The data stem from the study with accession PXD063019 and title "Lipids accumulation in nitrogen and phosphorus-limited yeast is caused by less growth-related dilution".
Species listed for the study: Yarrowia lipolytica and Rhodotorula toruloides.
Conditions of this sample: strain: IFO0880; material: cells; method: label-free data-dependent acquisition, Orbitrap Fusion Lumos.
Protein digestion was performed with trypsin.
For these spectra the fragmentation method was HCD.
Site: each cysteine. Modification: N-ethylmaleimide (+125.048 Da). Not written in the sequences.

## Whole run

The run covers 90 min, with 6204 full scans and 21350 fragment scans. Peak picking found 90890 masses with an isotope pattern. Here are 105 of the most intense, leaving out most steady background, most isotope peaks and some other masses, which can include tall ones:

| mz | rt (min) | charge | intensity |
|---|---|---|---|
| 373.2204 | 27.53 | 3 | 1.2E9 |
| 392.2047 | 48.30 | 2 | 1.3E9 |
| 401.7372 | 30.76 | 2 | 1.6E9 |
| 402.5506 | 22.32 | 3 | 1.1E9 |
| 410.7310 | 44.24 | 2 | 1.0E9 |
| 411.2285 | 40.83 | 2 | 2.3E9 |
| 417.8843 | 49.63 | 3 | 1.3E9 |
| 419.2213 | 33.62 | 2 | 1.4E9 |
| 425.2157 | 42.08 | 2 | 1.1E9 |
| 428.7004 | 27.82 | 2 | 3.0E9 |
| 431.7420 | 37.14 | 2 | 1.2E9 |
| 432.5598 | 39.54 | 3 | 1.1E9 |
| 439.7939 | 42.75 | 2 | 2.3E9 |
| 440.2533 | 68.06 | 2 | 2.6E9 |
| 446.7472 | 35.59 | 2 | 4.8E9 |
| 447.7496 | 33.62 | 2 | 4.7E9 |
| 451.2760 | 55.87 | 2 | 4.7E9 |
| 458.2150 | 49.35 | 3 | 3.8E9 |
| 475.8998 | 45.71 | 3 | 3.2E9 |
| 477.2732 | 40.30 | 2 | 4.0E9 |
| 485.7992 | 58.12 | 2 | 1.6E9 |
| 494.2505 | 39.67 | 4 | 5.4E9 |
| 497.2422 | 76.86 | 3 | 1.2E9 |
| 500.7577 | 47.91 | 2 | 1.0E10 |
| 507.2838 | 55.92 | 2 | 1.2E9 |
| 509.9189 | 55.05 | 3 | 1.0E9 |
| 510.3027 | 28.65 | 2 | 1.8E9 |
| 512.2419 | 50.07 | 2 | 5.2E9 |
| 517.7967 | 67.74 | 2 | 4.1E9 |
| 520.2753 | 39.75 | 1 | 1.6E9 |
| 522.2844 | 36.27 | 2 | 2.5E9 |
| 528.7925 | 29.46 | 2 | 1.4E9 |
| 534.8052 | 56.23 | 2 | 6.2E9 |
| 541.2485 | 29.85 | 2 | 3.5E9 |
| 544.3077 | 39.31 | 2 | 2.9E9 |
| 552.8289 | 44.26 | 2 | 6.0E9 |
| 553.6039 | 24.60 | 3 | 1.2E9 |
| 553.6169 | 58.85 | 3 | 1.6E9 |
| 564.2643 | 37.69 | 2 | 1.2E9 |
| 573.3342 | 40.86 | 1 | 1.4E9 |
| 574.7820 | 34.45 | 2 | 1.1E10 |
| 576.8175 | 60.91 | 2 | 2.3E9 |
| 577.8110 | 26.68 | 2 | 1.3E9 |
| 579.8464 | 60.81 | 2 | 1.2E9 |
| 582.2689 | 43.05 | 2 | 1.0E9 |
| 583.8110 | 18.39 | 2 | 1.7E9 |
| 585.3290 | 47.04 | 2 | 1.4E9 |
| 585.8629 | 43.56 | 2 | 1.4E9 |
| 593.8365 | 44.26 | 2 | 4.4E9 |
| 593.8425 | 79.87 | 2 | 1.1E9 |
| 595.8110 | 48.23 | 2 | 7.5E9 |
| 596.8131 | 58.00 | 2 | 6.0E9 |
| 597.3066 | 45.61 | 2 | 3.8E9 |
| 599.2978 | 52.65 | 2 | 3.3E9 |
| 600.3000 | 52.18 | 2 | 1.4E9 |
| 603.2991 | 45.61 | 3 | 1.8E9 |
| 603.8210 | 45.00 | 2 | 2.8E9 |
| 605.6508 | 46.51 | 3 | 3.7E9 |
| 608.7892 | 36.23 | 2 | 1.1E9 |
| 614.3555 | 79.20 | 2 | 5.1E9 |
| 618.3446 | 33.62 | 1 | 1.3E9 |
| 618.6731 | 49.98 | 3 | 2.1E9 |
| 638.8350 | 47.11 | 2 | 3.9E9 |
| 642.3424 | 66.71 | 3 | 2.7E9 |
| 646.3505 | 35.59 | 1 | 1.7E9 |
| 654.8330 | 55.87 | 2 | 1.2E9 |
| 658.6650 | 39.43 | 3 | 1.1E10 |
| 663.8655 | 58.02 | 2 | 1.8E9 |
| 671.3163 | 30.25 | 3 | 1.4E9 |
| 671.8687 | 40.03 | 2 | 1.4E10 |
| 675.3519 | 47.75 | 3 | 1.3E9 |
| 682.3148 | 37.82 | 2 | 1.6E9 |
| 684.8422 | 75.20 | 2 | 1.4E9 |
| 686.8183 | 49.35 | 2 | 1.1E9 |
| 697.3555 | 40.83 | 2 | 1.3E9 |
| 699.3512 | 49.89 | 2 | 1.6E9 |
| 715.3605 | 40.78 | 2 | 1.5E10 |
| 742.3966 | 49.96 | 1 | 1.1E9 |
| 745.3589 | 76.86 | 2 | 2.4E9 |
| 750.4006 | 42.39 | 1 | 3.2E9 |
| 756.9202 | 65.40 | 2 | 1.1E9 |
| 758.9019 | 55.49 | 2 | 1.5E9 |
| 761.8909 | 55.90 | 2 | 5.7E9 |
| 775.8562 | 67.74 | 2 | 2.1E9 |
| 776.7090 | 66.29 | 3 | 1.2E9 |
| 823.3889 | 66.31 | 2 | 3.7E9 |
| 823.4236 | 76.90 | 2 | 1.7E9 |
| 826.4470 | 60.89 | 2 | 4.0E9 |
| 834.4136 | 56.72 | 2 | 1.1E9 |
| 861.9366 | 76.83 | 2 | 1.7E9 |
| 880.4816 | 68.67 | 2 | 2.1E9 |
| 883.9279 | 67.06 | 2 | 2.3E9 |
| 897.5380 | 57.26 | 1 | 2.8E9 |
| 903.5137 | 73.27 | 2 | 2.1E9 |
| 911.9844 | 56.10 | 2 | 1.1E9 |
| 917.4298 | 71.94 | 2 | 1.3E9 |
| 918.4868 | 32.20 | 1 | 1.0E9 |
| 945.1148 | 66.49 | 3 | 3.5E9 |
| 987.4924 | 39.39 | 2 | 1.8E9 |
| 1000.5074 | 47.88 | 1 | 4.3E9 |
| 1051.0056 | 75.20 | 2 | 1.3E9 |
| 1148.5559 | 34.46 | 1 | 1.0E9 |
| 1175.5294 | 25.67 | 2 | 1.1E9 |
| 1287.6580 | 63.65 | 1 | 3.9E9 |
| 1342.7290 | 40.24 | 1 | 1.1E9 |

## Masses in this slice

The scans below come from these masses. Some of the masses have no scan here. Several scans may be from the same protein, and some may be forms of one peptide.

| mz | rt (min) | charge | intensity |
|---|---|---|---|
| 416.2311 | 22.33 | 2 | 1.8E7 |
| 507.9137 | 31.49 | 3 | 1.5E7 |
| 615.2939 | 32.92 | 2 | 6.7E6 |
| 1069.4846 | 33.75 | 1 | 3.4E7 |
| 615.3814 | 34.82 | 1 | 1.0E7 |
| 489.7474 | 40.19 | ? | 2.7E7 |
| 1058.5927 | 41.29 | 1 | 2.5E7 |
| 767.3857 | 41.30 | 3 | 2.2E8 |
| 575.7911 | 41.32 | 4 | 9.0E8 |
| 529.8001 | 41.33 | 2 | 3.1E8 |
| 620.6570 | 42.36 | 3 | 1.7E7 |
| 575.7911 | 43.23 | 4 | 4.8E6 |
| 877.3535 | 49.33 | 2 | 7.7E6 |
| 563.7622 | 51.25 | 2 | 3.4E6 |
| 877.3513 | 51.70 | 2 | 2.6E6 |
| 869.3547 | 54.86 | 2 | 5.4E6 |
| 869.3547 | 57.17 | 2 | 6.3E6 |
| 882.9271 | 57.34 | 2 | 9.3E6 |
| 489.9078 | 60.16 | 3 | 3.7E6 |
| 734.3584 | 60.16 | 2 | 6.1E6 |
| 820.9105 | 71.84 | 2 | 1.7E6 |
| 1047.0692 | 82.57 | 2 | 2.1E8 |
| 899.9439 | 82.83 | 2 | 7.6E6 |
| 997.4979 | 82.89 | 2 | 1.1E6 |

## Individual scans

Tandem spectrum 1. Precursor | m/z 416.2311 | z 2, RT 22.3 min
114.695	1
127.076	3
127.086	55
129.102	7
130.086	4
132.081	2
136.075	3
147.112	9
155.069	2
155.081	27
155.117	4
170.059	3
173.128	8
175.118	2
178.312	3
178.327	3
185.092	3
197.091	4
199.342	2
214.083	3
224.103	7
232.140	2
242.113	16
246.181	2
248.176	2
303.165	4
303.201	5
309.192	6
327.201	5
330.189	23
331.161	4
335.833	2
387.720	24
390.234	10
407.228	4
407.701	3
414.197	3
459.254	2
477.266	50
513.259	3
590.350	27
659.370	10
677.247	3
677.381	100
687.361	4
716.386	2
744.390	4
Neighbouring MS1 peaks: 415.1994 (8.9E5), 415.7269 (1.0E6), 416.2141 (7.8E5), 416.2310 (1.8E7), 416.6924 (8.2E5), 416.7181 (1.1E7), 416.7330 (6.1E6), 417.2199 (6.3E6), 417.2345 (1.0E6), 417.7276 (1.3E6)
Fragment annotation:
m/z 127.086: a2+
m/z 129.102: y1-H2O+
m/z 130.086: y1-NH3+
m/z 147.112: y1+
m/z 155.081: b2+
m/z 185.092: internal PS
m/z 224.103: b3-H2O+
m/z 242.113: b3+
m/z 246.181: y2+
m/z 303.201: y3+
m/z 330.189: y7-H2O++
m/z 331.161: internal SSGV
m/z 387.720: y8++
m/z 390.234: y4+
m/z 407.228: prec-H2O++
m/z 459.254: y5-H2O+
m/z 477.266: y5+
m/z 590.350: y6+
m/z 659.370: y7-H2O+
m/z 677.381: y7+
Match: GPSISSGVK
Conf.: very strong
Other contenders: none
Protein: Translocation protein SEC62 (RHTO0S_13e05248g, A0A061BCL0)

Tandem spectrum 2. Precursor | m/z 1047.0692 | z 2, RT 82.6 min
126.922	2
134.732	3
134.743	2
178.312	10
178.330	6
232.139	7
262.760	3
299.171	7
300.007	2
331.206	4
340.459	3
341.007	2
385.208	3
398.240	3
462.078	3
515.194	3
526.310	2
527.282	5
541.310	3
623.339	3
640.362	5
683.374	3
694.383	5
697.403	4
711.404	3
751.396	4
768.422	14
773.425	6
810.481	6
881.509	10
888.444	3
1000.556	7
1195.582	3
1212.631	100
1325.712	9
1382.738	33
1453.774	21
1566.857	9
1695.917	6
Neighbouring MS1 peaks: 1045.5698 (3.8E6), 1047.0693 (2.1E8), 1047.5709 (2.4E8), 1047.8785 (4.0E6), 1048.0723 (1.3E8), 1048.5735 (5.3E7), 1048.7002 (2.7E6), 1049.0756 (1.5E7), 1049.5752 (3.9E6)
Fragment annotation:
m/z 232.139: y2+
m/z 299.171: b3+
m/z 331.206: y3+
m/z 398.240: b4+
m/z 527.282: b5+
m/z 623.339: b6-NH3+
m/z 640.362: b6+
m/z 694.383: b7-NH3+
m/z 711.404: b7+
m/z 751.396: b8-NH3+
m/z 768.422: b8+
m/z 773.425: y7+
m/z 881.509: b9+
m/z 1000.556: y9+
m/z 1212.631: y11+
m/z 1325.712: y12+
m/z 1382.738: y13+
m/z 1453.774: y14+
m/z 1566.857: y15+
m/z 1695.917: y16+
Match: ALNVELAGLPDQVSNQLVGR
Conf.: very strong
Other contenders: none
Protein: RHTO0S19e00276g1_1 (RHTO0S_19e00276g, A0A061BNI5)

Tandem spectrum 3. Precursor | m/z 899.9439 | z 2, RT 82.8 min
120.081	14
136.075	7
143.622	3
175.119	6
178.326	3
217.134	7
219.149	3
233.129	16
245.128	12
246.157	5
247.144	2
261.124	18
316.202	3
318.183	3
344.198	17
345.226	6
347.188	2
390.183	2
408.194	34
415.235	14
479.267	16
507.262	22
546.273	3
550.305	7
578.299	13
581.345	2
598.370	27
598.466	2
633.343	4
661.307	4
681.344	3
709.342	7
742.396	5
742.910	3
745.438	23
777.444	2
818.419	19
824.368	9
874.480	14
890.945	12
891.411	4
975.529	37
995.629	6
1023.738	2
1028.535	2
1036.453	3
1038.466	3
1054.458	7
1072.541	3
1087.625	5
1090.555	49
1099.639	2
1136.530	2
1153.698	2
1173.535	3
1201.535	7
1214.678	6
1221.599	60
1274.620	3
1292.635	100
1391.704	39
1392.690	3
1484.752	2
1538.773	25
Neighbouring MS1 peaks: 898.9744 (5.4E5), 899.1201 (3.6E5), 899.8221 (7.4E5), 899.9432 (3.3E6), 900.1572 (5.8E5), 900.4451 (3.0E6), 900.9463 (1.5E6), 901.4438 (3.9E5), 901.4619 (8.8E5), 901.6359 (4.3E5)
Fragment annotation:
m/z 120.081: Imm-F
m/z 136.075: Imm-Y
m/z 175.119: y1+
m/z 217.134: internal PF-CO
m/z 219.149: internal FV-CO
m/z 233.129: a2+
m/z 245.128: internal PF
m/z 246.157: y2+
m/z 247.144: internal FV
m/z 261.124: b2+
m/z 318.183: internal FVA
m/z 344.198: internal PFV
m/z 345.226: y3+
m/z 390.183: b3-H2O+
m/z 408.194: b3+
m/z 415.235: internal PFVA
m/z 479.267: y9-H2O++
m/z 507.262: b4+
m/z 546.273: internal PFVAM
m/z 550.305: a5+
m/z 578.299: b5+
m/z 581.345: y6-NH3+
m/z 598.370: y6+
m/z 661.307: internal PFVAMD
m/z 681.344: a6+
m/z 709.342: b6+
m/z 745.438: y7+
m/z 818.419: y15++
m/z 824.368: b7+
m/z 874.480: y8+
m/z 890.945: prec-H2O++
m/z 975.529: y9+
m/z 1036.453: b9-H2O+
m/z 1054.458: b9+
m/z 1072.541: y10-H2O+
m/z 1090.555: y10+
m/z 1173.535: a10+
m/z 1201.535: b10+
m/z 1221.599: y11+
m/z 1274.620: y12-H2O+
m/z 1292.635: y12+
m/z 1391.704: y13+
m/z 1538.773: y14+
Match: YPFVAMDTEFPGVVAR
Conf.: very strong
Other contenders: none
Protein: poly(A)-specific ribonuclease (Rt10032_c07g3189, A0A511KFN5)

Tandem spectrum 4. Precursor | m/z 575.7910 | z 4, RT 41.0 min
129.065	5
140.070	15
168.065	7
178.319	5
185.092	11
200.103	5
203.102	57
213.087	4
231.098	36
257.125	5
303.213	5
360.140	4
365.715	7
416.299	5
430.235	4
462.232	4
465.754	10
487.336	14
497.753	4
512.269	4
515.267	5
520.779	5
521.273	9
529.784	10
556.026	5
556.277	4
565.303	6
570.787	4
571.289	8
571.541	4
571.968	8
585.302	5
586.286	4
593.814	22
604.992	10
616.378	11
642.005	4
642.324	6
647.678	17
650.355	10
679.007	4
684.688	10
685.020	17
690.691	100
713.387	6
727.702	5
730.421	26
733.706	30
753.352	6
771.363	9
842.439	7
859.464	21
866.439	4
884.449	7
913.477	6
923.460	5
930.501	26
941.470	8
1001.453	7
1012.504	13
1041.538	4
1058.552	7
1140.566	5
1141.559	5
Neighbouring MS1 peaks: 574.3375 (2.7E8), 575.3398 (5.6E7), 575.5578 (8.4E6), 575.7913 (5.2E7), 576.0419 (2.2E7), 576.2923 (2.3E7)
Fragment annotation:
m/z 129.065: internal GA
m/z 200.103: internal AQ
m/z 203.102: a2+
m/z 213.087: b2-H2O+
m/z 231.098: b2+
m/z 257.125: internal GAQ
m/z 303.213: y2+
m/z 360.140: b3+
m/z 365.715: y6++
m/z 416.299: y3+
m/z 430.235: y7++
m/z 465.754: y8++
m/z 487.336: y4+
m/z 520.779: y9-H2O++
m/z 521.273: y9-NH3++
m/z 529.784: y9++
m/z 565.303: y10++
m/z 571.289: prec-H2O++++
m/z 571.541: prec-NH3++++
m/z 571.968: y15+++
m/z 585.302: y11-NH3++
m/z 586.286: b10++
m/z 593.814: y11++
m/z 604.992: y16+++
m/z 616.378: y5+
m/z 647.678: y17+++
m/z 650.355: y12++
m/z 690.691: y18+++
m/z 730.421: y6+
m/z 733.706: y19+++
m/z 842.439: y7-NH3+
m/z 859.464: y7+
m/z 913.477: y8-NH3+
m/z 930.501: y8+
m/z 1001.453: b8+
m/z 1041.538: y9-NH3+
m/z 1058.552: y9+
Match: TEEQVREELGAQAENEALRK
Conf.: very strong
Other contenders: none
Protein: Glucose-6-phosphate isomerase (FGENESH: predicted gene_10.249, A0A0K3CQR7)

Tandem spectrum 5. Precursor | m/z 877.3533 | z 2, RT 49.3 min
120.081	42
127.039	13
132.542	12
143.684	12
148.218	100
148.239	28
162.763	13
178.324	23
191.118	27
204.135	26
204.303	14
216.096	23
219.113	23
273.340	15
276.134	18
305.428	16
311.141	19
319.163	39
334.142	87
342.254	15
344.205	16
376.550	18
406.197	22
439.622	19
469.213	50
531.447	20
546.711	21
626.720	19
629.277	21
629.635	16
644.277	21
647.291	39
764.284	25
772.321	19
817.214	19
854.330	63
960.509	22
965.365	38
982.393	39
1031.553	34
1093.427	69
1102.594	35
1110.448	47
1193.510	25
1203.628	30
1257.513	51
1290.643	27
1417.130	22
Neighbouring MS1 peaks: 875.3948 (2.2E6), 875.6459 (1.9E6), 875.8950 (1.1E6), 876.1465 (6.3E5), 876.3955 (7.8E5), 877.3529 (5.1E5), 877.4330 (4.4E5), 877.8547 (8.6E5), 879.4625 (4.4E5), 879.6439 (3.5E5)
Fragment annotation:
m/z 120.081: Imm-F
m/z 191.118: a2+
m/z 204.135: y2+
m/z 219.113: b2+
m/z 276.134: internal FQ
m/z 311.141: internal YF
m/z 319.163: y3+
m/z 334.142: b3+
m/z 406.197: y4+
m/z 546.711: y10-H2O++
m/z 644.277: b5+
m/z 772.321: b6+
m/z 854.330: y8+
m/z 965.365: y9-NH3+
m/z 982.393: y9+
m/z 1093.427: y10-NH3+
m/z 1110.448: y10+
m/z 1193.510: y11-CH4SO+
m/z 1257.513: y11+
Match: FADYFQQGDM(+15.99)ESN(+0.98)GK
Conf.: very strong
Other contenders: none
Protein: Glucose-6-phosphate isomerase (FGENESH: predicted gene_10.249, A0A0K3CQR7)

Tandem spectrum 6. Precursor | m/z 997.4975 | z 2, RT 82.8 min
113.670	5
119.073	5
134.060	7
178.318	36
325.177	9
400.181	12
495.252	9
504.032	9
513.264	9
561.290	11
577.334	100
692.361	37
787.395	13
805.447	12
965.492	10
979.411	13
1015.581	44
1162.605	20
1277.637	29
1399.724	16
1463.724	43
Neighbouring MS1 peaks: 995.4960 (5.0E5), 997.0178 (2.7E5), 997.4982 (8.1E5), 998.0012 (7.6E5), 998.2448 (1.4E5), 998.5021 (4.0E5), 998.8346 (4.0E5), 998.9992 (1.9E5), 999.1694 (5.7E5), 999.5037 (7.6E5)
Fragment annotation:
m/z 513.264: b6-H2O+
m/z 577.334: y5+
m/z 692.361: y6+
m/z 805.447: y7+
m/z 979.411: b9+
m/z 1015.581: y9+
m/z 1162.605: y10+
m/z 1277.637: y11+
m/z 1399.724: y12-CH4SO+
m/z 1463.724: y12+
Match: ISSGSVWDM(+15.99)PLIDPGYLK
Conf.: strong
Other contenders: none
Protein: BY PROTMAP: gi|647402285|emb|CDR48567.1| RHTO0S18e02960g1_1 [Rhodosporidium toruloides] (FGENESH: predicted gene_4.17, A0A0K3CCW3)

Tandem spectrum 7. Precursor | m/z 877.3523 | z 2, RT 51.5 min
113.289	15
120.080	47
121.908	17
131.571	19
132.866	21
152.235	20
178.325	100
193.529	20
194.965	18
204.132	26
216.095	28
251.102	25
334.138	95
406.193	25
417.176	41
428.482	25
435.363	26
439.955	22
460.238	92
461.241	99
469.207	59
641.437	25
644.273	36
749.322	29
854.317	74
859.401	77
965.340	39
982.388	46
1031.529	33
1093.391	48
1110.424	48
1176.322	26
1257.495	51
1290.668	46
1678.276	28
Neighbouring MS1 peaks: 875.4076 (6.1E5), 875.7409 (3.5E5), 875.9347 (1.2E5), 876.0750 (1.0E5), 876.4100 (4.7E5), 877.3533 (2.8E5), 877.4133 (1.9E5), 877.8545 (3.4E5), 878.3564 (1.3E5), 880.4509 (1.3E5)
Same precursor as scan 5, but 2 min later. Shared peaks include scan 5's b3+, b5+, y2+, y4+, y8+, y9+, y10+ and y11+.
Fragment annotation:
m/z 120.080: Imm-F
m/z 204.132: y2+
m/z 334.138: b3+
m/z 406.193: y4+
m/z 644.273: b5+
m/z 854.317: y8+
m/z 965.340: y9-NH3+
m/z 982.388: y9+
m/z 1093.391: y10-NH3+
m/z 1110.424: y10+
m/z 1257.495: y11+
Match: FADYFQQGDM(+15.99)ESN(+0.98)GK
Conf.: strong
Other contenders: none
Protein: Glucose-6-phosphate isomerase (FGENESH: predicted gene_10.249, A0A0K3CQR7)

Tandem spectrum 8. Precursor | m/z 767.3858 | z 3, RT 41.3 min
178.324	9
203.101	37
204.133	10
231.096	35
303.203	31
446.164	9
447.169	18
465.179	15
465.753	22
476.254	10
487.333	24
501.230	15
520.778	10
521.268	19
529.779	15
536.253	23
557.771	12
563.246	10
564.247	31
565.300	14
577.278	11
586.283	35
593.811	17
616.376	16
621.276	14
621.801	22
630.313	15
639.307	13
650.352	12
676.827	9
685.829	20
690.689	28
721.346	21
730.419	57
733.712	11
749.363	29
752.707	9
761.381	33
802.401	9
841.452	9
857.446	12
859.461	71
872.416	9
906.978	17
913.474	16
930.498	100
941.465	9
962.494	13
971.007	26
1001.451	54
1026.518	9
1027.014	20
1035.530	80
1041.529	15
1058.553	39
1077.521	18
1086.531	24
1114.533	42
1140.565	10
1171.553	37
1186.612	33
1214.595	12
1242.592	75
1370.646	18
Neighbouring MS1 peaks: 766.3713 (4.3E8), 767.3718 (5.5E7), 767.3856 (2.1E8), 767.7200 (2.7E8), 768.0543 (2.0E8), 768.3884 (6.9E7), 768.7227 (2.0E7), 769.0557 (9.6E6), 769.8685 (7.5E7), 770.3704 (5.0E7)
The same neutral mass as scan 4, at another charge and at about the same time. Shared peaks include that scan's y8+, y8++, y9+, y9++, y10++, y11++, y12++ and y18+++.
Fragment annotation:
m/z 203.101: a2+
m/z 231.096: b2+
m/z 465.753: y8++
m/z 487.333: y4+
m/z 501.230: b8++
m/z 520.778: y9-H2O++
m/z 521.268: y9-NH3++
m/z 529.779: y9++
m/z 557.771: b9++
m/z 565.300: y10++
m/z 577.278: b10-H2O++
m/z 586.283: b10++
m/z 593.811: y11++
m/z 616.376: y5+
m/z 621.801: b11++
m/z 650.352: y12++
m/z 676.827: b12-H2O++
m/z 685.829: b12++
m/z 690.689: y18+++
m/z 721.346: b13++
m/z 730.419: y6+
m/z 761.381: prec-H2O+++
m/z 841.452: y7-H2O+
m/z 857.446: y15++
m/z 859.461: y7+
m/z 872.416: b7+
m/z 906.978: y16++
m/z 913.474: y8-NH3+
m/z 930.498: y8+
m/z 962.494: y17-NH3++
m/z 971.007: y17++
m/z 1001.451: b8+
m/z 1026.518: y18-H2O++
m/z 1027.014: y18-NH3++
m/z 1035.530: y18++
m/z 1041.529: y9-NH3+
m/z 1058.553: y9+
m/z 1077.521: b19++
m/z 1114.533: b9+
m/z 1171.553: b10+
m/z 1186.612: y11+
m/z 1214.595: a11+
m/z 1242.592: b11+
m/z 1370.646: b12+
Match: TEEQVREELGAQAENEALRK
Conf.: very strong
Other contenders: none
Protein: Glucose-6-phosphate isomerase (FGENESH: predicted gene_10.249, A0A0K3CQR7)

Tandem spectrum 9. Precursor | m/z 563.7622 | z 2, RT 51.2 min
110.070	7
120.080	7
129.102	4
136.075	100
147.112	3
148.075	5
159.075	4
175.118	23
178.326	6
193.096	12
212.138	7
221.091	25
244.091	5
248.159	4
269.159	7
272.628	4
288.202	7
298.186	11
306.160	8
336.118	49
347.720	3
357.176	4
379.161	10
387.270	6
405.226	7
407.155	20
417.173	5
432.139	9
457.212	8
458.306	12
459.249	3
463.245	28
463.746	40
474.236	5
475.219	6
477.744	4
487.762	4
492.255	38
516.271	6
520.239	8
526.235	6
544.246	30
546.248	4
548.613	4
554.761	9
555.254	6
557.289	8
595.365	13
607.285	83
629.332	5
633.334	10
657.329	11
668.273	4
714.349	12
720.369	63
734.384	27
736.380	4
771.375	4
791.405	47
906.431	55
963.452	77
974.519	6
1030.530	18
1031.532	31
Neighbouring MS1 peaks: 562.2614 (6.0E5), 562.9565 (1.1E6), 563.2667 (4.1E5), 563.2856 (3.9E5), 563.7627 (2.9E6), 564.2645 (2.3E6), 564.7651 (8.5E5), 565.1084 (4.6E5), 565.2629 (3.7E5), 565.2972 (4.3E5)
Fragment annotation:
m/z 136.075: Imm-Y
m/z 175.118: y1+
m/z 193.096: a2+
m/z 221.091: b2+
m/z 244.091: internal GDA
m/z 306.160: y2+
m/z 336.118: b3+
m/z 357.176: internal GDAL
m/z 379.161: a4+
m/z 405.226: y3+
m/z 407.155: b4+
m/z 492.255: y4+
m/z 520.239: b5+
m/z 554.761: prec-H2O++
m/z 555.254: prec-NH3++
m/z 607.285: y5+
m/z 720.369: y6+
m/z 791.405: y7+
m/z 906.431: y8+
m/z 963.452: y9+
Match: YGDALDSVMR
Conf.: very strong
Other contenders: none
Protein: U3 small nucleolar RNA-associated protein 15 (Rt10032_c07g3250, A0A511KFS0)

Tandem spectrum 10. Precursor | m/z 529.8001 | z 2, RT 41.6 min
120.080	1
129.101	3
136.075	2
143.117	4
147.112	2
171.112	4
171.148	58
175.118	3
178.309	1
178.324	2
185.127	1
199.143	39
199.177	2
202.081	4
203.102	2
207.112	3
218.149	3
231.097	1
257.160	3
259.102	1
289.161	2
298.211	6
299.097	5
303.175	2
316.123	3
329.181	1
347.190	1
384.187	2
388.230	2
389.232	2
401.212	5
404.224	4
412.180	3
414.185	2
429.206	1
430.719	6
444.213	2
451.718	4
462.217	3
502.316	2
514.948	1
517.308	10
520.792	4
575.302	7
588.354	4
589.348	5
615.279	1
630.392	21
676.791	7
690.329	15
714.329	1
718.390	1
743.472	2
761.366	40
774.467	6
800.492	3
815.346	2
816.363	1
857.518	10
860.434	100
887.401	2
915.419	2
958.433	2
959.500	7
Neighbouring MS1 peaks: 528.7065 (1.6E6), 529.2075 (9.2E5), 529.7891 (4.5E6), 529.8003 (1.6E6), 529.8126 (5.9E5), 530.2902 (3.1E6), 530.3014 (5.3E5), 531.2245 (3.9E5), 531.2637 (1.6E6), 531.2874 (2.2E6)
Fragment annotation:
m/z 175.118: y1+
m/z 202.081: b2+
m/z 259.102: b3+
m/z 299.097: b4-NH3+
m/z 303.175: y3+
m/z 316.123: b4+
m/z 401.212: a5+
m/z 404.224: y4+
m/z 412.180: b5-NH3+
m/z 429.206: b5+
m/z 517.308: y5+
m/z 520.792: prec-H2O++
m/z 630.392: y6+
m/z 743.472: y7+
m/z 800.492: y8+
m/z 857.518: y9+
Match: SNGGIILTGAR
Conf.: very strong
Other contenders: none
Protein: RHTO0S01e01596g1_1 (RHTO0S_01e01596g, A0A061ADE5)

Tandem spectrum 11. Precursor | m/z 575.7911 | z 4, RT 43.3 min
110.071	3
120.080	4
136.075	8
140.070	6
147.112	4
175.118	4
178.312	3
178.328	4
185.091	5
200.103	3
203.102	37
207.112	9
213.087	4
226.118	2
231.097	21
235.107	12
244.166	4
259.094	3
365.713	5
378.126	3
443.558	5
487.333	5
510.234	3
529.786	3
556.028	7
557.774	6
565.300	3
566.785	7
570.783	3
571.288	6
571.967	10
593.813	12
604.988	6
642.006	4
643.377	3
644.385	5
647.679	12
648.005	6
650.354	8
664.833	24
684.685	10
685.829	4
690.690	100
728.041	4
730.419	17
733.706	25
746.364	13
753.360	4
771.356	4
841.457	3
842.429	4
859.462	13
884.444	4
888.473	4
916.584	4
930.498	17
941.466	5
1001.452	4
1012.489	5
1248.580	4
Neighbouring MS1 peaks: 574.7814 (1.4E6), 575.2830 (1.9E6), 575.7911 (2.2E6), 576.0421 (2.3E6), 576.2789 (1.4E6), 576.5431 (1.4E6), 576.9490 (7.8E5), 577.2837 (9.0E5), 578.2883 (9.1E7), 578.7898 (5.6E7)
Same neutral mass as scan 8, in a different charge state, but 2 min later. Shared peaks include that scan's y6+, y7+, y8+, y9++, y10++, y11++, y12++ and y18+++.
Fragment annotation:
m/z 147.112: y1+
m/z 200.103: internal AQ
m/z 203.102: a2+
m/z 213.087: b2-H2O+
m/z 231.097: b2+
m/z 259.094: internal EE
m/z 365.713: y6++
m/z 487.333: y4+
m/z 529.786: y9++
m/z 557.774: b9++
m/z 565.300: y10++
m/z 571.288: prec-H2O++++
m/z 571.967: y15+++
m/z 593.813: y11++
m/z 604.988: y16+++
m/z 647.679: y17+++
m/z 650.354: y12++
m/z 685.829: b12++
m/z 690.690: y18+++
m/z 730.419: y6+
m/z 733.706: y19+++
m/z 841.457: y7-H2O+
m/z 842.429: y7-NH3+
m/z 859.462: y7+
m/z 930.498: y8+
m/z 1001.452: b8+
Match: TEEQVREELGAQAENEALRK
Conf.: very strong
Other contenders: none
Protein: Glucose-6-phosphate isomerase (FGENESH: predicted gene_10.249, A0A0K3CQR7)

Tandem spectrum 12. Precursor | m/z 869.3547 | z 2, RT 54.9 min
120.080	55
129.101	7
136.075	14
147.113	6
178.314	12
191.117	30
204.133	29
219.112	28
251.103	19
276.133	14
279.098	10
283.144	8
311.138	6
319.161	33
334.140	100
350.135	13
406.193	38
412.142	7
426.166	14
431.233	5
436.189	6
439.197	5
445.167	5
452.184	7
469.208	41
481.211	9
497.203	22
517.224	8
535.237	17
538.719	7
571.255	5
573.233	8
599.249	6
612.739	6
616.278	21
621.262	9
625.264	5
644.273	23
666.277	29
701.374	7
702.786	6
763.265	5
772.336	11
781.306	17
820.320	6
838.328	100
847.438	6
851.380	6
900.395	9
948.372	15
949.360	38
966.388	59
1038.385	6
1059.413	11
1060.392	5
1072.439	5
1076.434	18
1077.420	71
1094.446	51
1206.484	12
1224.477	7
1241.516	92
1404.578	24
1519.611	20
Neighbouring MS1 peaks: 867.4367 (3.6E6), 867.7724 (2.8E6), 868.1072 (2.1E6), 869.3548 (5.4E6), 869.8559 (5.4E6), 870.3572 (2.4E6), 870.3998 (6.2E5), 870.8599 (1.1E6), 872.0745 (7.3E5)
Against scan 7, the neutral mass is about 16.00 Da lighter. Recurring here: scan 7's b3+, b5+, y2+ and y4+. Shifted by that mass: that scan's y8+ to 838.328, y9+ to 966.388, y10+ to 1094.446, y11+ to 1241.516.
Fragment annotation:
m/z 120.080: Imm-F
m/z 129.101: y1-H2O+
m/z 136.075: Imm-Y
m/z 147.113: y1+
m/z 191.117: a2+
m/z 204.133: y2+
m/z 219.112: b2+
m/z 251.103: internal DY-CO
m/z 276.133: internal FQ
m/z 279.098: internal DY
m/z 283.144: internal YF-CO
m/z 311.138: internal YF
m/z 319.161: y3+
m/z 334.140: b3+
m/z 350.135: internal ADY
m/z 406.193: y4+
m/z 426.166: internal DYF
m/z 439.197: internal YFQ
m/z 469.208: a4+
m/z 497.203: b4+
m/z 517.224: y5-H2O+
m/z 535.237: y5+
m/z 538.719: y10-H2O++
m/z 612.739: y11-NH3++
m/z 616.278: a5+
m/z 621.262: y11++
m/z 644.273: b5+
m/z 666.277: y6+
m/z 702.786: y12++
m/z 772.336: b6+
m/z 781.306: y7+
m/z 820.320: y8-H2O+
m/z 838.328: y8+
m/z 900.395: b7+
m/z 948.372: y9-H2O+
m/z 949.360: y9-NH3+
m/z 966.388: y9+
m/z 1072.439: b9+
m/z 1076.434: y10-H2O+
m/z 1077.420: y10-NH3+
m/z 1094.446: y10+
m/z 1224.477: y11-NH3+
m/z 1241.516: y11+
m/z 1404.578: y12+
m/z 1519.611: y13+
Match: FADYFQQGDMESN(+0.98)GK
Conf.: very strong
Other contenders: none
Protein: Glucose-6-phosphate isomerase (FGENESH: predicted gene_10.249, A0A0K3CQR7)

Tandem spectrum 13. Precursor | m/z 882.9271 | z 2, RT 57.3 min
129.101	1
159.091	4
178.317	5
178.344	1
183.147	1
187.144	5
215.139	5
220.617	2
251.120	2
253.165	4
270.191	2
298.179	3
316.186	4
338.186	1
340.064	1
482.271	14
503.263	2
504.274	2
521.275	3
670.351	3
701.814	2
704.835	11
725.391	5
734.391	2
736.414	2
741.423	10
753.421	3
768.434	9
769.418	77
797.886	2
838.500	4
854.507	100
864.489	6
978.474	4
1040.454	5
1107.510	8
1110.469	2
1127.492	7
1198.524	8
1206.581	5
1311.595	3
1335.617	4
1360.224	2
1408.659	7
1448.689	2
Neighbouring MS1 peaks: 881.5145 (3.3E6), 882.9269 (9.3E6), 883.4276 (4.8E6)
Fragment annotation:
m/z 159.091: Imm-W
m/z 704.835: y14++
m/z 725.391: b7+
m/z 797.886: y15++
m/z 1040.454: y10+
m/z 1110.469: y11-NH3+
m/z 1127.492: y11+
m/z 1198.524: y12+
m/z 1311.595: y13+
m/z 1408.659: y14+
Match: LGWPLASSSSNSNTSTR
Conf.: strong
Other contenders: none
Protein: BY PROTMAP: gi|342321617|gb|EGU13550.1| Proteophosphoglycan ppg4 [Rhodotorula glutinis ATCC 204091] (FGENESH: predicted gene_8.97, A0A0K3CMJ6)

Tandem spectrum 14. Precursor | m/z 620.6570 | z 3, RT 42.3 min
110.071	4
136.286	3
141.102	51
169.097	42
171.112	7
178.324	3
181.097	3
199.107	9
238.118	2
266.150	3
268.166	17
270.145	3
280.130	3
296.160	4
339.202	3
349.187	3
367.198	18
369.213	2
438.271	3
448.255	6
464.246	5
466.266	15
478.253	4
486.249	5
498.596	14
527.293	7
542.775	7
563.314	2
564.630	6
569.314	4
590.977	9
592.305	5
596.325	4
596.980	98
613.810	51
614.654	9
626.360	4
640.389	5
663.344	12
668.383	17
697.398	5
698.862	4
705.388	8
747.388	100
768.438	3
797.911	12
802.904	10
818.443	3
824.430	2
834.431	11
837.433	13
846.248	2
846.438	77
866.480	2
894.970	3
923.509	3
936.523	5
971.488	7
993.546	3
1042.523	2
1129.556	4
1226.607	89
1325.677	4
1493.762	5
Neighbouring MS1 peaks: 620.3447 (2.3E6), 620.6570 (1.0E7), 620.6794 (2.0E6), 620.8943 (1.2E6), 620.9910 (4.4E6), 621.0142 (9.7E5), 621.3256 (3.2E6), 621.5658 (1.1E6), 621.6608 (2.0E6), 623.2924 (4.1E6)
Fragment annotation:
m/z 110.071: Imm-H
m/z 141.102: a2+
m/z 169.097: b2+
m/z 171.112: internal AV
m/z 181.097: internal PT-H2O
m/z 199.107: internal PT
m/z 266.150: b3+
m/z 268.166: internal PAV
m/z 270.145: internal TPA
m/z 296.160: internal PPT
m/z 339.202: a4+
m/z 349.187: b4-H2O+
m/z 367.198: b4+
m/z 369.213: internal TPAV
m/z 464.246: b5+
m/z 466.266: internal PTPAV
m/z 486.249: y8++
m/z 563.314: internal PPTPAV
m/z 564.630: y16+++
m/z 592.305: y5+
m/z 596.980: y17+++
m/z 613.810: y11++
m/z 614.654: prec-H2O+++
m/z 663.344: y12++
m/z 698.862: b14++
m/z 705.388: y6+
m/z 747.388: y14++
m/z 797.911: y15++
m/z 818.443: b9+
m/z 834.431: y7+
m/z 837.433: y16-H2O++
m/z 846.438: y16++
m/z 894.970: y17++
m/z 971.488: y8+
m/z 1042.523: y9+
m/z 1129.556: y10+
m/z 1226.607: y11+
m/z 1325.677: y12+
m/z 1493.762: y14+
Match: APPTPAVPSAHELQSTTR
Conf.: very strong
Other contenders: none
Protein: Transcription elongation factor Eaf N-terminal domain-containing protein (FGENESH: predicted gene_11.10, A0A0K3CL18)

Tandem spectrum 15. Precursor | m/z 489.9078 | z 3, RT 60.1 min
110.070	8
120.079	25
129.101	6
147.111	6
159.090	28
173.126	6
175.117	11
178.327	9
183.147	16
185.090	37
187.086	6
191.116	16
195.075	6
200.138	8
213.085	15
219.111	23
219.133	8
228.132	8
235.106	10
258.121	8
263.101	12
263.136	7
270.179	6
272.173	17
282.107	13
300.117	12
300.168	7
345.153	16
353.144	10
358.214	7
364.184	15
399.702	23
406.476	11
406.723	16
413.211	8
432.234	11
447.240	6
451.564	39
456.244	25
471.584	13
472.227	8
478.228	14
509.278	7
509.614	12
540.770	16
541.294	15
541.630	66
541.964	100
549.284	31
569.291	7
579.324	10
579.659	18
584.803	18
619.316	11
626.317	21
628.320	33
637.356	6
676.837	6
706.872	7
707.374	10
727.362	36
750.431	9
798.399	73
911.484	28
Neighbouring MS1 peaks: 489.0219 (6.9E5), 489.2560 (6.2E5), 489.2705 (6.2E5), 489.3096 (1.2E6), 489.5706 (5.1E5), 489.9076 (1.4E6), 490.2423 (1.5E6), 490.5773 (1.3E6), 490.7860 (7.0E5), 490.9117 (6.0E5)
Fragment annotation:
m/z 110.070: Imm-H
m/z 159.090: Imm-W
m/z 175.117: y1+
m/z 185.090: a2+
m/z 195.075: b2-H2O+
m/z 213.085: b2+
m/z 258.121: internal AW
m/z 272.173: internal WI-CO
m/z 282.107: b3-H2O+
m/z 300.117: b3+
m/z 300.168: internal WI
m/z 345.153: internal SAW
m/z 353.144: b4-H2O+
m/z 364.184: y6++
m/z 399.702: y7++
m/z 432.234: y3+
m/z 447.240: y8-H2O++
m/z 451.564: y12+++
m/z 456.244: y8++
m/z 540.770: y9-NH3++
m/z 549.284: y9++
m/z 569.291: y4+
m/z 584.803: y10++
m/z 619.316: y11-H2O++
m/z 626.317: y5+
m/z 628.320: y11++
m/z 676.837: y12++
m/z 727.362: y6+
m/z 798.399: y7+
m/z 911.484: y8+
Match: DPSAWIATGHWAR
Conf.: very strong
Other contenders: none
Protein: tRNA-5-taurinomethyluridine 2-sulfurtransferase (RHTO0S_07e08086g, A0A061AZX5)

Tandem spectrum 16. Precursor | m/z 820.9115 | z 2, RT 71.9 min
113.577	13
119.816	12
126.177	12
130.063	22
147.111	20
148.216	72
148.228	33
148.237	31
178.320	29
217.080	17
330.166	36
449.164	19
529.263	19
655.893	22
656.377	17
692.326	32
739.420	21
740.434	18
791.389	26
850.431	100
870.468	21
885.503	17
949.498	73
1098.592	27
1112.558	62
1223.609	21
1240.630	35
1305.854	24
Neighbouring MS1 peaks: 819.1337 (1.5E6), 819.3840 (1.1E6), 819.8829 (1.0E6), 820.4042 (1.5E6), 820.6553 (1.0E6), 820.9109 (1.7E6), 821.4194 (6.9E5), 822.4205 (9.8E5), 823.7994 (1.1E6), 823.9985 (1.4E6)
Fragment annotation:
m/z 147.111: y1+
m/z 217.080: b2+
m/z 330.166: b3+
m/z 529.263: b5+
m/z 692.326: b6+
m/z 791.389: b7+
m/z 850.431: y8+
m/z 885.503: y9-CH4SO+
m/z 949.498: y9+
m/z 1112.558: y10+
m/z 1223.609: y11-NH3+
m/z 1240.630: y11+
Match: TDIAQYVGASLEVM(+15.99)K
Conf.: very strong
Other contenders: none
Protein: P-loop containing nucleoside triphosphate hydrolase protein (AAT19DRAFT_10886, A0A2S9ZY75)

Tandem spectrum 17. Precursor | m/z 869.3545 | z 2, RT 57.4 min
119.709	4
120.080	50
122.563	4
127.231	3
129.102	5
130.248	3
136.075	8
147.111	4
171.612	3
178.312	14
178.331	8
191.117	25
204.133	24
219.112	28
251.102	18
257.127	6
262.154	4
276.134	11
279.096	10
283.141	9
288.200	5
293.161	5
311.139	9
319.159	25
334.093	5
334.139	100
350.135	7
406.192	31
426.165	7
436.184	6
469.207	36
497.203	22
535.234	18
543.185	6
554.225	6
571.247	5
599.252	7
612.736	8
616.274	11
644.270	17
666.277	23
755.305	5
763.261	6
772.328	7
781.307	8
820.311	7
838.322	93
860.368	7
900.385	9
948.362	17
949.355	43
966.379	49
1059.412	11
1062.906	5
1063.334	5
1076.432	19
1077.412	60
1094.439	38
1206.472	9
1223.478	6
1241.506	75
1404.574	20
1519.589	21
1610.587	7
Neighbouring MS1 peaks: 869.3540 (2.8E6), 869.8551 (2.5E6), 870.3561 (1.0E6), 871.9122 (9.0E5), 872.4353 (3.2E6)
Same precursor as scan 12, but 3 min later. The peaks in common include scan 12's y6+, y7+, y8+, y9+, y10+, y11+, y12+ and y13+.
Fragment annotation:
m/z 120.080: Imm-F
m/z 129.102: y1-H2O+
m/z 136.075: Imm-Y
m/z 147.111: y1+
m/z 191.117: a2+
m/z 204.133: y2+
m/z 219.112: b2+
m/z 251.102: internal DY-CO
m/z 276.134: internal FQ
m/z 279.096: internal DY
m/z 283.141: internal YF-CO
m/z 311.139: internal YF
m/z 319.159: y3+
m/z 334.139: b3+
m/z 350.135: internal ADY
m/z 406.192: y4+
m/z 426.165: internal DYF
m/z 469.207: a4+
m/z 497.203: b4+
m/z 535.234: y5+
m/z 554.225: internal DYFQ
m/z 616.274: a5+
m/z 644.270: b5+
m/z 666.277: y6+
m/z 755.305: b6-NH3+
m/z 772.328: b6+
m/z 781.307: y7+
m/z 820.311: y8-H2O+
m/z 838.322: y8+
m/z 900.385: b7+
m/z 948.362: y9-H2O+
m/z 949.355: y9-NH3+
m/z 966.379: y9+
m/z 1076.432: y10-H2O+
m/z 1077.412: y10-NH3+
m/z 1094.439: y10+
m/z 1241.506: y11+
m/z 1404.574: y12+
m/z 1519.589: y13+
Match: FADYFQQGDMESN(+0.98)GK
Conf.: very strong
Other contenders: none
Protein: Glucose-6-phosphate isomerase (FGENESH: predicted gene_10.249, A0A0K3CQR7)

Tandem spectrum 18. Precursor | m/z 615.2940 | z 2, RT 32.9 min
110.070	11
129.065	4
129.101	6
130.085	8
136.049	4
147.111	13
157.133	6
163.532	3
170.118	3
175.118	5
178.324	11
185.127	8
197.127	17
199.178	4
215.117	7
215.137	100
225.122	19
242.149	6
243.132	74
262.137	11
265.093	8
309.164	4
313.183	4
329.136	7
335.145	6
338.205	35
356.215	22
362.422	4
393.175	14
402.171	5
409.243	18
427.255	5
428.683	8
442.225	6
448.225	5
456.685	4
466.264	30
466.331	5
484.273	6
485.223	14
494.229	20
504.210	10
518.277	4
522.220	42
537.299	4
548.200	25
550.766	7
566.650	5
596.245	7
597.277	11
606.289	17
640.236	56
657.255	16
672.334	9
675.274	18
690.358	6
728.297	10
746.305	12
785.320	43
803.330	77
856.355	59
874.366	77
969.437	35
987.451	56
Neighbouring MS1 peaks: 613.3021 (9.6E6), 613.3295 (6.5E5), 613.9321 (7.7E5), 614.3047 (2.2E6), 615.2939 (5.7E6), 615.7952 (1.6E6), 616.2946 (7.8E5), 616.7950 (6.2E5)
Fragment annotation:
m/z 110.070: Imm-H
m/z 129.065: internal AG
m/z 129.101: y1-H2O+
m/z 130.085: y1-NH3+
m/z 147.111: y1+
m/z 157.133: internal LA-CO
m/z 185.127: internal LA
m/z 215.137: a2+
m/z 225.122: b2-H2O+
m/z 242.149: internal LAG
m/z 243.132: b2+
m/z 262.137: y2+
m/z 313.183: internal LAGA
m/z 329.136: y5-H2O++
m/z 338.205: b3-H2O+
m/z 356.215: b3+
m/z 393.175: y3+
m/z 402.171: y7++
m/z 409.243: b4-H2O+
m/z 427.255: b4+
m/z 428.683: y8-H2O++
m/z 466.264: b5-H2O+
m/z 484.273: b5+
m/z 485.223: y9-H2O++
m/z 494.229: y9++
m/z 504.210: y4-H2O+
m/z 522.220: y4+
m/z 537.299: b6-H2O+
m/z 550.766: y10++
m/z 606.289: prec-H2O++
m/z 657.255: y5-H2O+
m/z 675.274: y5+
m/z 690.358: b7-H2O+
m/z 728.297: y6-H2O+
m/z 746.305: y6+
m/z 785.320: y7-H2O+
m/z 803.330: y7+
m/z 856.355: y8-H2O+
m/z 874.366: y8+
m/z 969.437: y9-H2O+
m/z 987.451: y9+
Match: ELLAGAH(+15.99)EMDK
Conf.: moderate
Other contenders: ELLAGAHEM(+15.99)DK (very weak)
Localization is not certain.
Protein: Glucose-6-phosphate isomerase (FGENESH: predicted gene_10.249, A0A0K3CQR7)

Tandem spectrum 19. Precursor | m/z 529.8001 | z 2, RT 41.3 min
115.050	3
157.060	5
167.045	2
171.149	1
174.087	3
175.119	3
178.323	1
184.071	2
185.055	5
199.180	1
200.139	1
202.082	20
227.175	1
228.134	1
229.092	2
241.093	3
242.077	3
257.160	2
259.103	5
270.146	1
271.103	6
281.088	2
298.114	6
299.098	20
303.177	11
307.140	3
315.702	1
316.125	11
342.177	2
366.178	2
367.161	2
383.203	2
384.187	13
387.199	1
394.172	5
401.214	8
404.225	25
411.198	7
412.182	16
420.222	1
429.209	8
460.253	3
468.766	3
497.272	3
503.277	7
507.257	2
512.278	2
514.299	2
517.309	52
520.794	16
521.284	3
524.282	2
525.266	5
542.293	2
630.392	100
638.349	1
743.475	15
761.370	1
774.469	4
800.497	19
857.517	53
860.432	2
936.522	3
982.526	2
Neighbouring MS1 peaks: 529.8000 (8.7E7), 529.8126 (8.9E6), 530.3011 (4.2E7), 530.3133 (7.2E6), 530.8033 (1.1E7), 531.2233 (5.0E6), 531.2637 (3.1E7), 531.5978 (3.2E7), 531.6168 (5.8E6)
The same precursor as scan 10 and at about the same time. Shared peaks include that scan's y1+, y3+, y4+, y5+, y6+, y7+, y8+ and y9+.
Fragment annotation:
m/z 115.050: internal GG
m/z 174.087: a2+
m/z 175.119: y1+
m/z 184.071: b2-H2O+
m/z 185.055: b2-NH3+
m/z 199.180: internal II-CO
m/z 202.082: b2+
m/z 227.175: internal II
m/z 228.134: internal GGI
m/z 229.092: internal NGG
m/z 241.093: b3-H2O+
m/z 242.077: b3-NH3+
m/z 259.103: b3+
m/z 298.114: b4-H2O+
m/z 299.098: b4-NH3+
m/z 303.177: y3+
m/z 315.702: y6++
m/z 316.125: b4+
m/z 342.177: internal NGGI
m/z 387.199: y4-NH3+
m/z 401.214: a5+
m/z 404.225: y4+
m/z 411.198: b5-H2O+
m/z 412.182: b5-NH3+
m/z 429.209: b5+
m/z 514.299: a6+
m/z 517.309: y5+
m/z 520.794: prec-H2O++
m/z 521.284: prec-NH3++
m/z 524.282: b6-H2O+
m/z 525.266: b6-NH3+
m/z 542.293: b6+
m/z 630.392: y6+
m/z 638.349: b7-NH3+
m/z 743.475: y7+
m/z 800.497: y8+
m/z 857.517: y9+
Match: SNGGIILTGAR
Conf.: very strong
Other contenders: none
Protein: RHTO0S01e01596g1_1 (RHTO0S_01e01596g, A0A061ADE5)

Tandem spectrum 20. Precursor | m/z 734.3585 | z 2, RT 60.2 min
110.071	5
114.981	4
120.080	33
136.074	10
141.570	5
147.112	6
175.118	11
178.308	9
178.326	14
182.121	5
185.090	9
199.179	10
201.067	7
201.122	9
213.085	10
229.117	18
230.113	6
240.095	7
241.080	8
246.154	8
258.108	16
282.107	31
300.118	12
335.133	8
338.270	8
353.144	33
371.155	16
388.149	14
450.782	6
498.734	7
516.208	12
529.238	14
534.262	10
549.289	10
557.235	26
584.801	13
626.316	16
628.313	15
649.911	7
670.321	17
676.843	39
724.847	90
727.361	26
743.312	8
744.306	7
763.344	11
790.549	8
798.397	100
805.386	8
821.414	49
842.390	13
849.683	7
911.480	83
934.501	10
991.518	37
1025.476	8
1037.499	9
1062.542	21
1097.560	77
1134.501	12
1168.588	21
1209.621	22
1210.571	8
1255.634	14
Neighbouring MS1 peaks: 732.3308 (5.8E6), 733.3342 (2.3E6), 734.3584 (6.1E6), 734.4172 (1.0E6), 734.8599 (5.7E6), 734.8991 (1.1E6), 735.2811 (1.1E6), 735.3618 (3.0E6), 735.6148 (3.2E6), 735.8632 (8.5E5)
The same neutral mass as scan 15, at another charge and at about the same time. The peaks in common include that scan's y5+, y6+, y7+, y8+, y9++, y10++, y11++ and y12++.
Fragment annotation:
m/z 110.071: Imm-H
m/z 175.118: y1+
m/z 185.090: a2+
m/z 213.085: b2+
m/z 230.113: internal ATG
m/z 246.154: y2+
m/z 282.107: b3-H2O+
m/z 300.118: b3+
m/z 353.144: b4-H2O+
m/z 371.155: b4+
m/z 529.238: a5+
m/z 549.289: y9++
m/z 557.235: b5+
m/z 584.801: y10++
m/z 626.316: y5+
m/z 628.313: y11++
m/z 670.321: b6+
m/z 676.843: y12++
m/z 727.361: y6+
m/z 798.397: y7+
m/z 842.390: b8+
m/z 911.480: y8+
m/z 1097.560: y9+
m/z 1168.588: y10+
m/z 1255.634: y11+
Match: DPSAWIATGHWAR
Conf.: very strong
Other contenders: none
Protein: tRNA-5-taurinomethyluridine 2-sulfurtransferase (RHTO0S_07e08086g, A0A061AZX5)
Likely co-fragmented peptide: QEFAGLGGDAQFVK (2+, m/z 733.87): y1+ 147.112, b2+ 258.108, y8+ 821.414, y9+ 934.501, y10+ 991.518, y12+ 1209.621

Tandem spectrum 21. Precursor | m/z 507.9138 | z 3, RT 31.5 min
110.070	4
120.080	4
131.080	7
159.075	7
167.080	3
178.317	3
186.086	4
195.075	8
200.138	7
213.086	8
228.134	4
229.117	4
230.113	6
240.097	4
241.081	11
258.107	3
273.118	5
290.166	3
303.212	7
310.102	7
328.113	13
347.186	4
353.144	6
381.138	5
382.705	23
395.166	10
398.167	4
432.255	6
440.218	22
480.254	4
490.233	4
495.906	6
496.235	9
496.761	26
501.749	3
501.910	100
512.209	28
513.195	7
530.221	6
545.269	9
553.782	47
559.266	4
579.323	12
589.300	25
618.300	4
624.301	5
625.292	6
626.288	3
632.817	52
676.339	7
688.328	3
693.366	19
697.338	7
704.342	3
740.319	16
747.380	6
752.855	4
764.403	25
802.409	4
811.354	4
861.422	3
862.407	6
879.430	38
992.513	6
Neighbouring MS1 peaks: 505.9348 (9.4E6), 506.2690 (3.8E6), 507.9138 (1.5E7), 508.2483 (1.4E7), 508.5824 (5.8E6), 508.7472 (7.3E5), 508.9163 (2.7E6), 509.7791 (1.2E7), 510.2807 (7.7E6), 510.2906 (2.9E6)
Fragment annotation:
m/z 120.080: Imm-F
m/z 131.080: internal SA-CO
m/z 159.075: internal SA
m/z 186.086: internal AN
m/z 200.138: internal NI-CO
m/z 228.134: internal NI
m/z 229.117: internal ID
m/z 230.113: a2+
m/z 240.097: b2-H2O+
m/z 241.081: b2-NH3+
m/z 258.107: b2+
m/z 273.118: internal SAN
m/z 290.166: y4++
m/z 303.212: y2+
m/z 328.113: b3-NH3+
m/z 347.186: y5++
m/z 382.705: y6++
m/z 398.167: b4-H2O+
m/z 432.255: y3+
m/z 440.218: y7++
m/z 496.761: y8++
m/z 501.910: prec-H2O+++
m/z 512.209: b5-H2O+
m/z 513.195: b5-NH3+
m/z 530.221: b5+
m/z 545.269: y9-NH3++
m/z 553.782: y9++
m/z 579.323: y4+
m/z 589.300: y10++
m/z 624.301: y11-NH3++
m/z 625.292: b6-H2O+
m/z 632.817: y11++
m/z 676.339: y5-NH3+
m/z 693.366: y5+
m/z 697.338: y12++
m/z 740.319: b7-H2O+
m/z 747.380: y6-NH3+
m/z 764.403: y6+
m/z 811.354: b8-H2O+
m/z 861.422: y7-H2O+
m/z 862.407: y7-NH3+
m/z 879.430: y7+
m/z 992.513: y8+
Match: QESANIDANFERK
Conf.: very strong
Other contenders: none
Protein: RHTO0S01e01596g1_1 (RHTO0S_01e01596g, A0A061ADE5)

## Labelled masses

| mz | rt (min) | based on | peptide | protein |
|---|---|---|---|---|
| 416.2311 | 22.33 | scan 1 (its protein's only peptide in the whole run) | GPSISSGVK | Translocation protein SEC62 (A0A061BCL0) (rests on one peptide) |
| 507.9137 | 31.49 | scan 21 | QESANIDANFERK | RHTO0S01e01596g1_1 (A0A061ADE5) |
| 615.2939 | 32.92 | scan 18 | ELLAGAH(+15.99)EMDK (site uncertain) | Glucose-6-phosphate isomerase (A0A0K3CQR7) |
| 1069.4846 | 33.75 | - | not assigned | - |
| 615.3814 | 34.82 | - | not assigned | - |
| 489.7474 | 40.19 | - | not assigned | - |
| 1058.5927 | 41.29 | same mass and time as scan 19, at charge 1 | SNGGIILTGAR | RHTO0S01e01596g1_1 (A0A061ADE5) |
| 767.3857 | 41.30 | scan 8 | TEEQVREELGAQAENEALRK | Glucose-6-phosphate isomerase (A0A0K3CQR7) |
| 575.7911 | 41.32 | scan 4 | TEEQVREELGAQAENEALRK | Glucose-6-phosphate isomerase (A0A0K3CQR7) |
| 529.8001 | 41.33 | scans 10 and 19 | SNGGIILTGAR | RHTO0S01e01596g1_1 (A0A061ADE5) |
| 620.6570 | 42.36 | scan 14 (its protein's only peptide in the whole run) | APPTPAVPSAHELQSTTR | Transcription elongation factor Eaf N-terminal domain-containing protein (A0A0K3CL18) (rests on one peptide) |
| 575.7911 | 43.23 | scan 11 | TEEQVREELGAQAENEALRK | Glucose-6-phosphate isomerase (A0A0K3CQR7) |
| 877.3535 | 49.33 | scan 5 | FADYFQQGDM(+15.99)ESN(+0.98)GK | Glucose-6-phosphate isomerase (A0A0K3CQR7) |
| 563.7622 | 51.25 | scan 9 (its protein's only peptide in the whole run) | YGDALDSVMR | U3 small nucleolar RNA-associated protein 15 (A0A511KFS0) (rests on one peptide) |
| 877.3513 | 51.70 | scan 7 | FADYFQQGDM(+15.99)ESN(+0.98)GK | Glucose-6-phosphate isomerase (A0A0K3CQR7) |
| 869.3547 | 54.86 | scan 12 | FADYFQQGDMESN(+0.98)GK | Glucose-6-phosphate isomerase (A0A0K3CQR7) |
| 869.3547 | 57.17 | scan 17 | FADYFQQGDMESN(+0.98)GK | Glucose-6-phosphate isomerase (A0A0K3CQR7) |
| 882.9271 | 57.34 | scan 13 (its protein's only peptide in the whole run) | LGWPLASSSSNSNTSTR | BY PROTMAP: gi|342321617|gb|EGU13550.1| Proteophosphoglycan ppg4 [Rhodotorula glutinis ATCC 204091] (A0A0K3CMJ6) (rests on one peptide) |
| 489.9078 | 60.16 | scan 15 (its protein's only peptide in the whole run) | DPSAWIATGHWAR | tRNA-5-taurinomethyluridine 2-sulfurtransferase (A0A061AZX5) (rests on one peptide) |
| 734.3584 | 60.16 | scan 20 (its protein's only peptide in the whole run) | DPSAWIATGHWAR | tRNA-5-taurinomethyluridine 2-sulfurtransferase (A0A061AZX5) (rests on one peptide) |
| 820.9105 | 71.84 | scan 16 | TDIAQYVGASLEVM(+15.99)K | P-loop containing nucleoside triphosphate hydrolase protein (A0A2S9ZY75) |
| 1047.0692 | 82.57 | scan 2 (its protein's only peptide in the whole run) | ALNVELAGLPDQVSNQLVGR | RHTO0S19e00276g1_1 (A0A061BNI5) (rests on one peptide) |
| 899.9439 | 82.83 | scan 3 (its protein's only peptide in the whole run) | YPFVAMDTEFPGVVAR | poly(A)-specific ribonuclease (A0A511KFN5) (rests on one peptide) |
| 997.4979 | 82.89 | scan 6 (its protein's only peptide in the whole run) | ISSGSVWDM(+15.99)PLIDPGYLK | BY PROTMAP: gi|647402285|emb|CDR48567.1| RHTO0S18e02960g1_1 [Rhodosporidium toruloides] (A0A0K3CCW3) (rests on one peptide) |

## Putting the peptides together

- Scans 4, 5, 7, 8, 11, 12, 17 and 18: 3 peptides of Glucose-6-phosphate isomerase (FGENESH: predicted gene_10.249, A0A0K3CQR7). These scans cover residues 319-329, 372-386 and 465-484 of its 584 residues.
- Scans 10, 19 and 21: 2 peptides of RHTO0S01e01596g1_1 (RHTO0S_01e01596g, A0A061ADE5). These scans cover residues 49-61 and 176-186 of its 223 residues.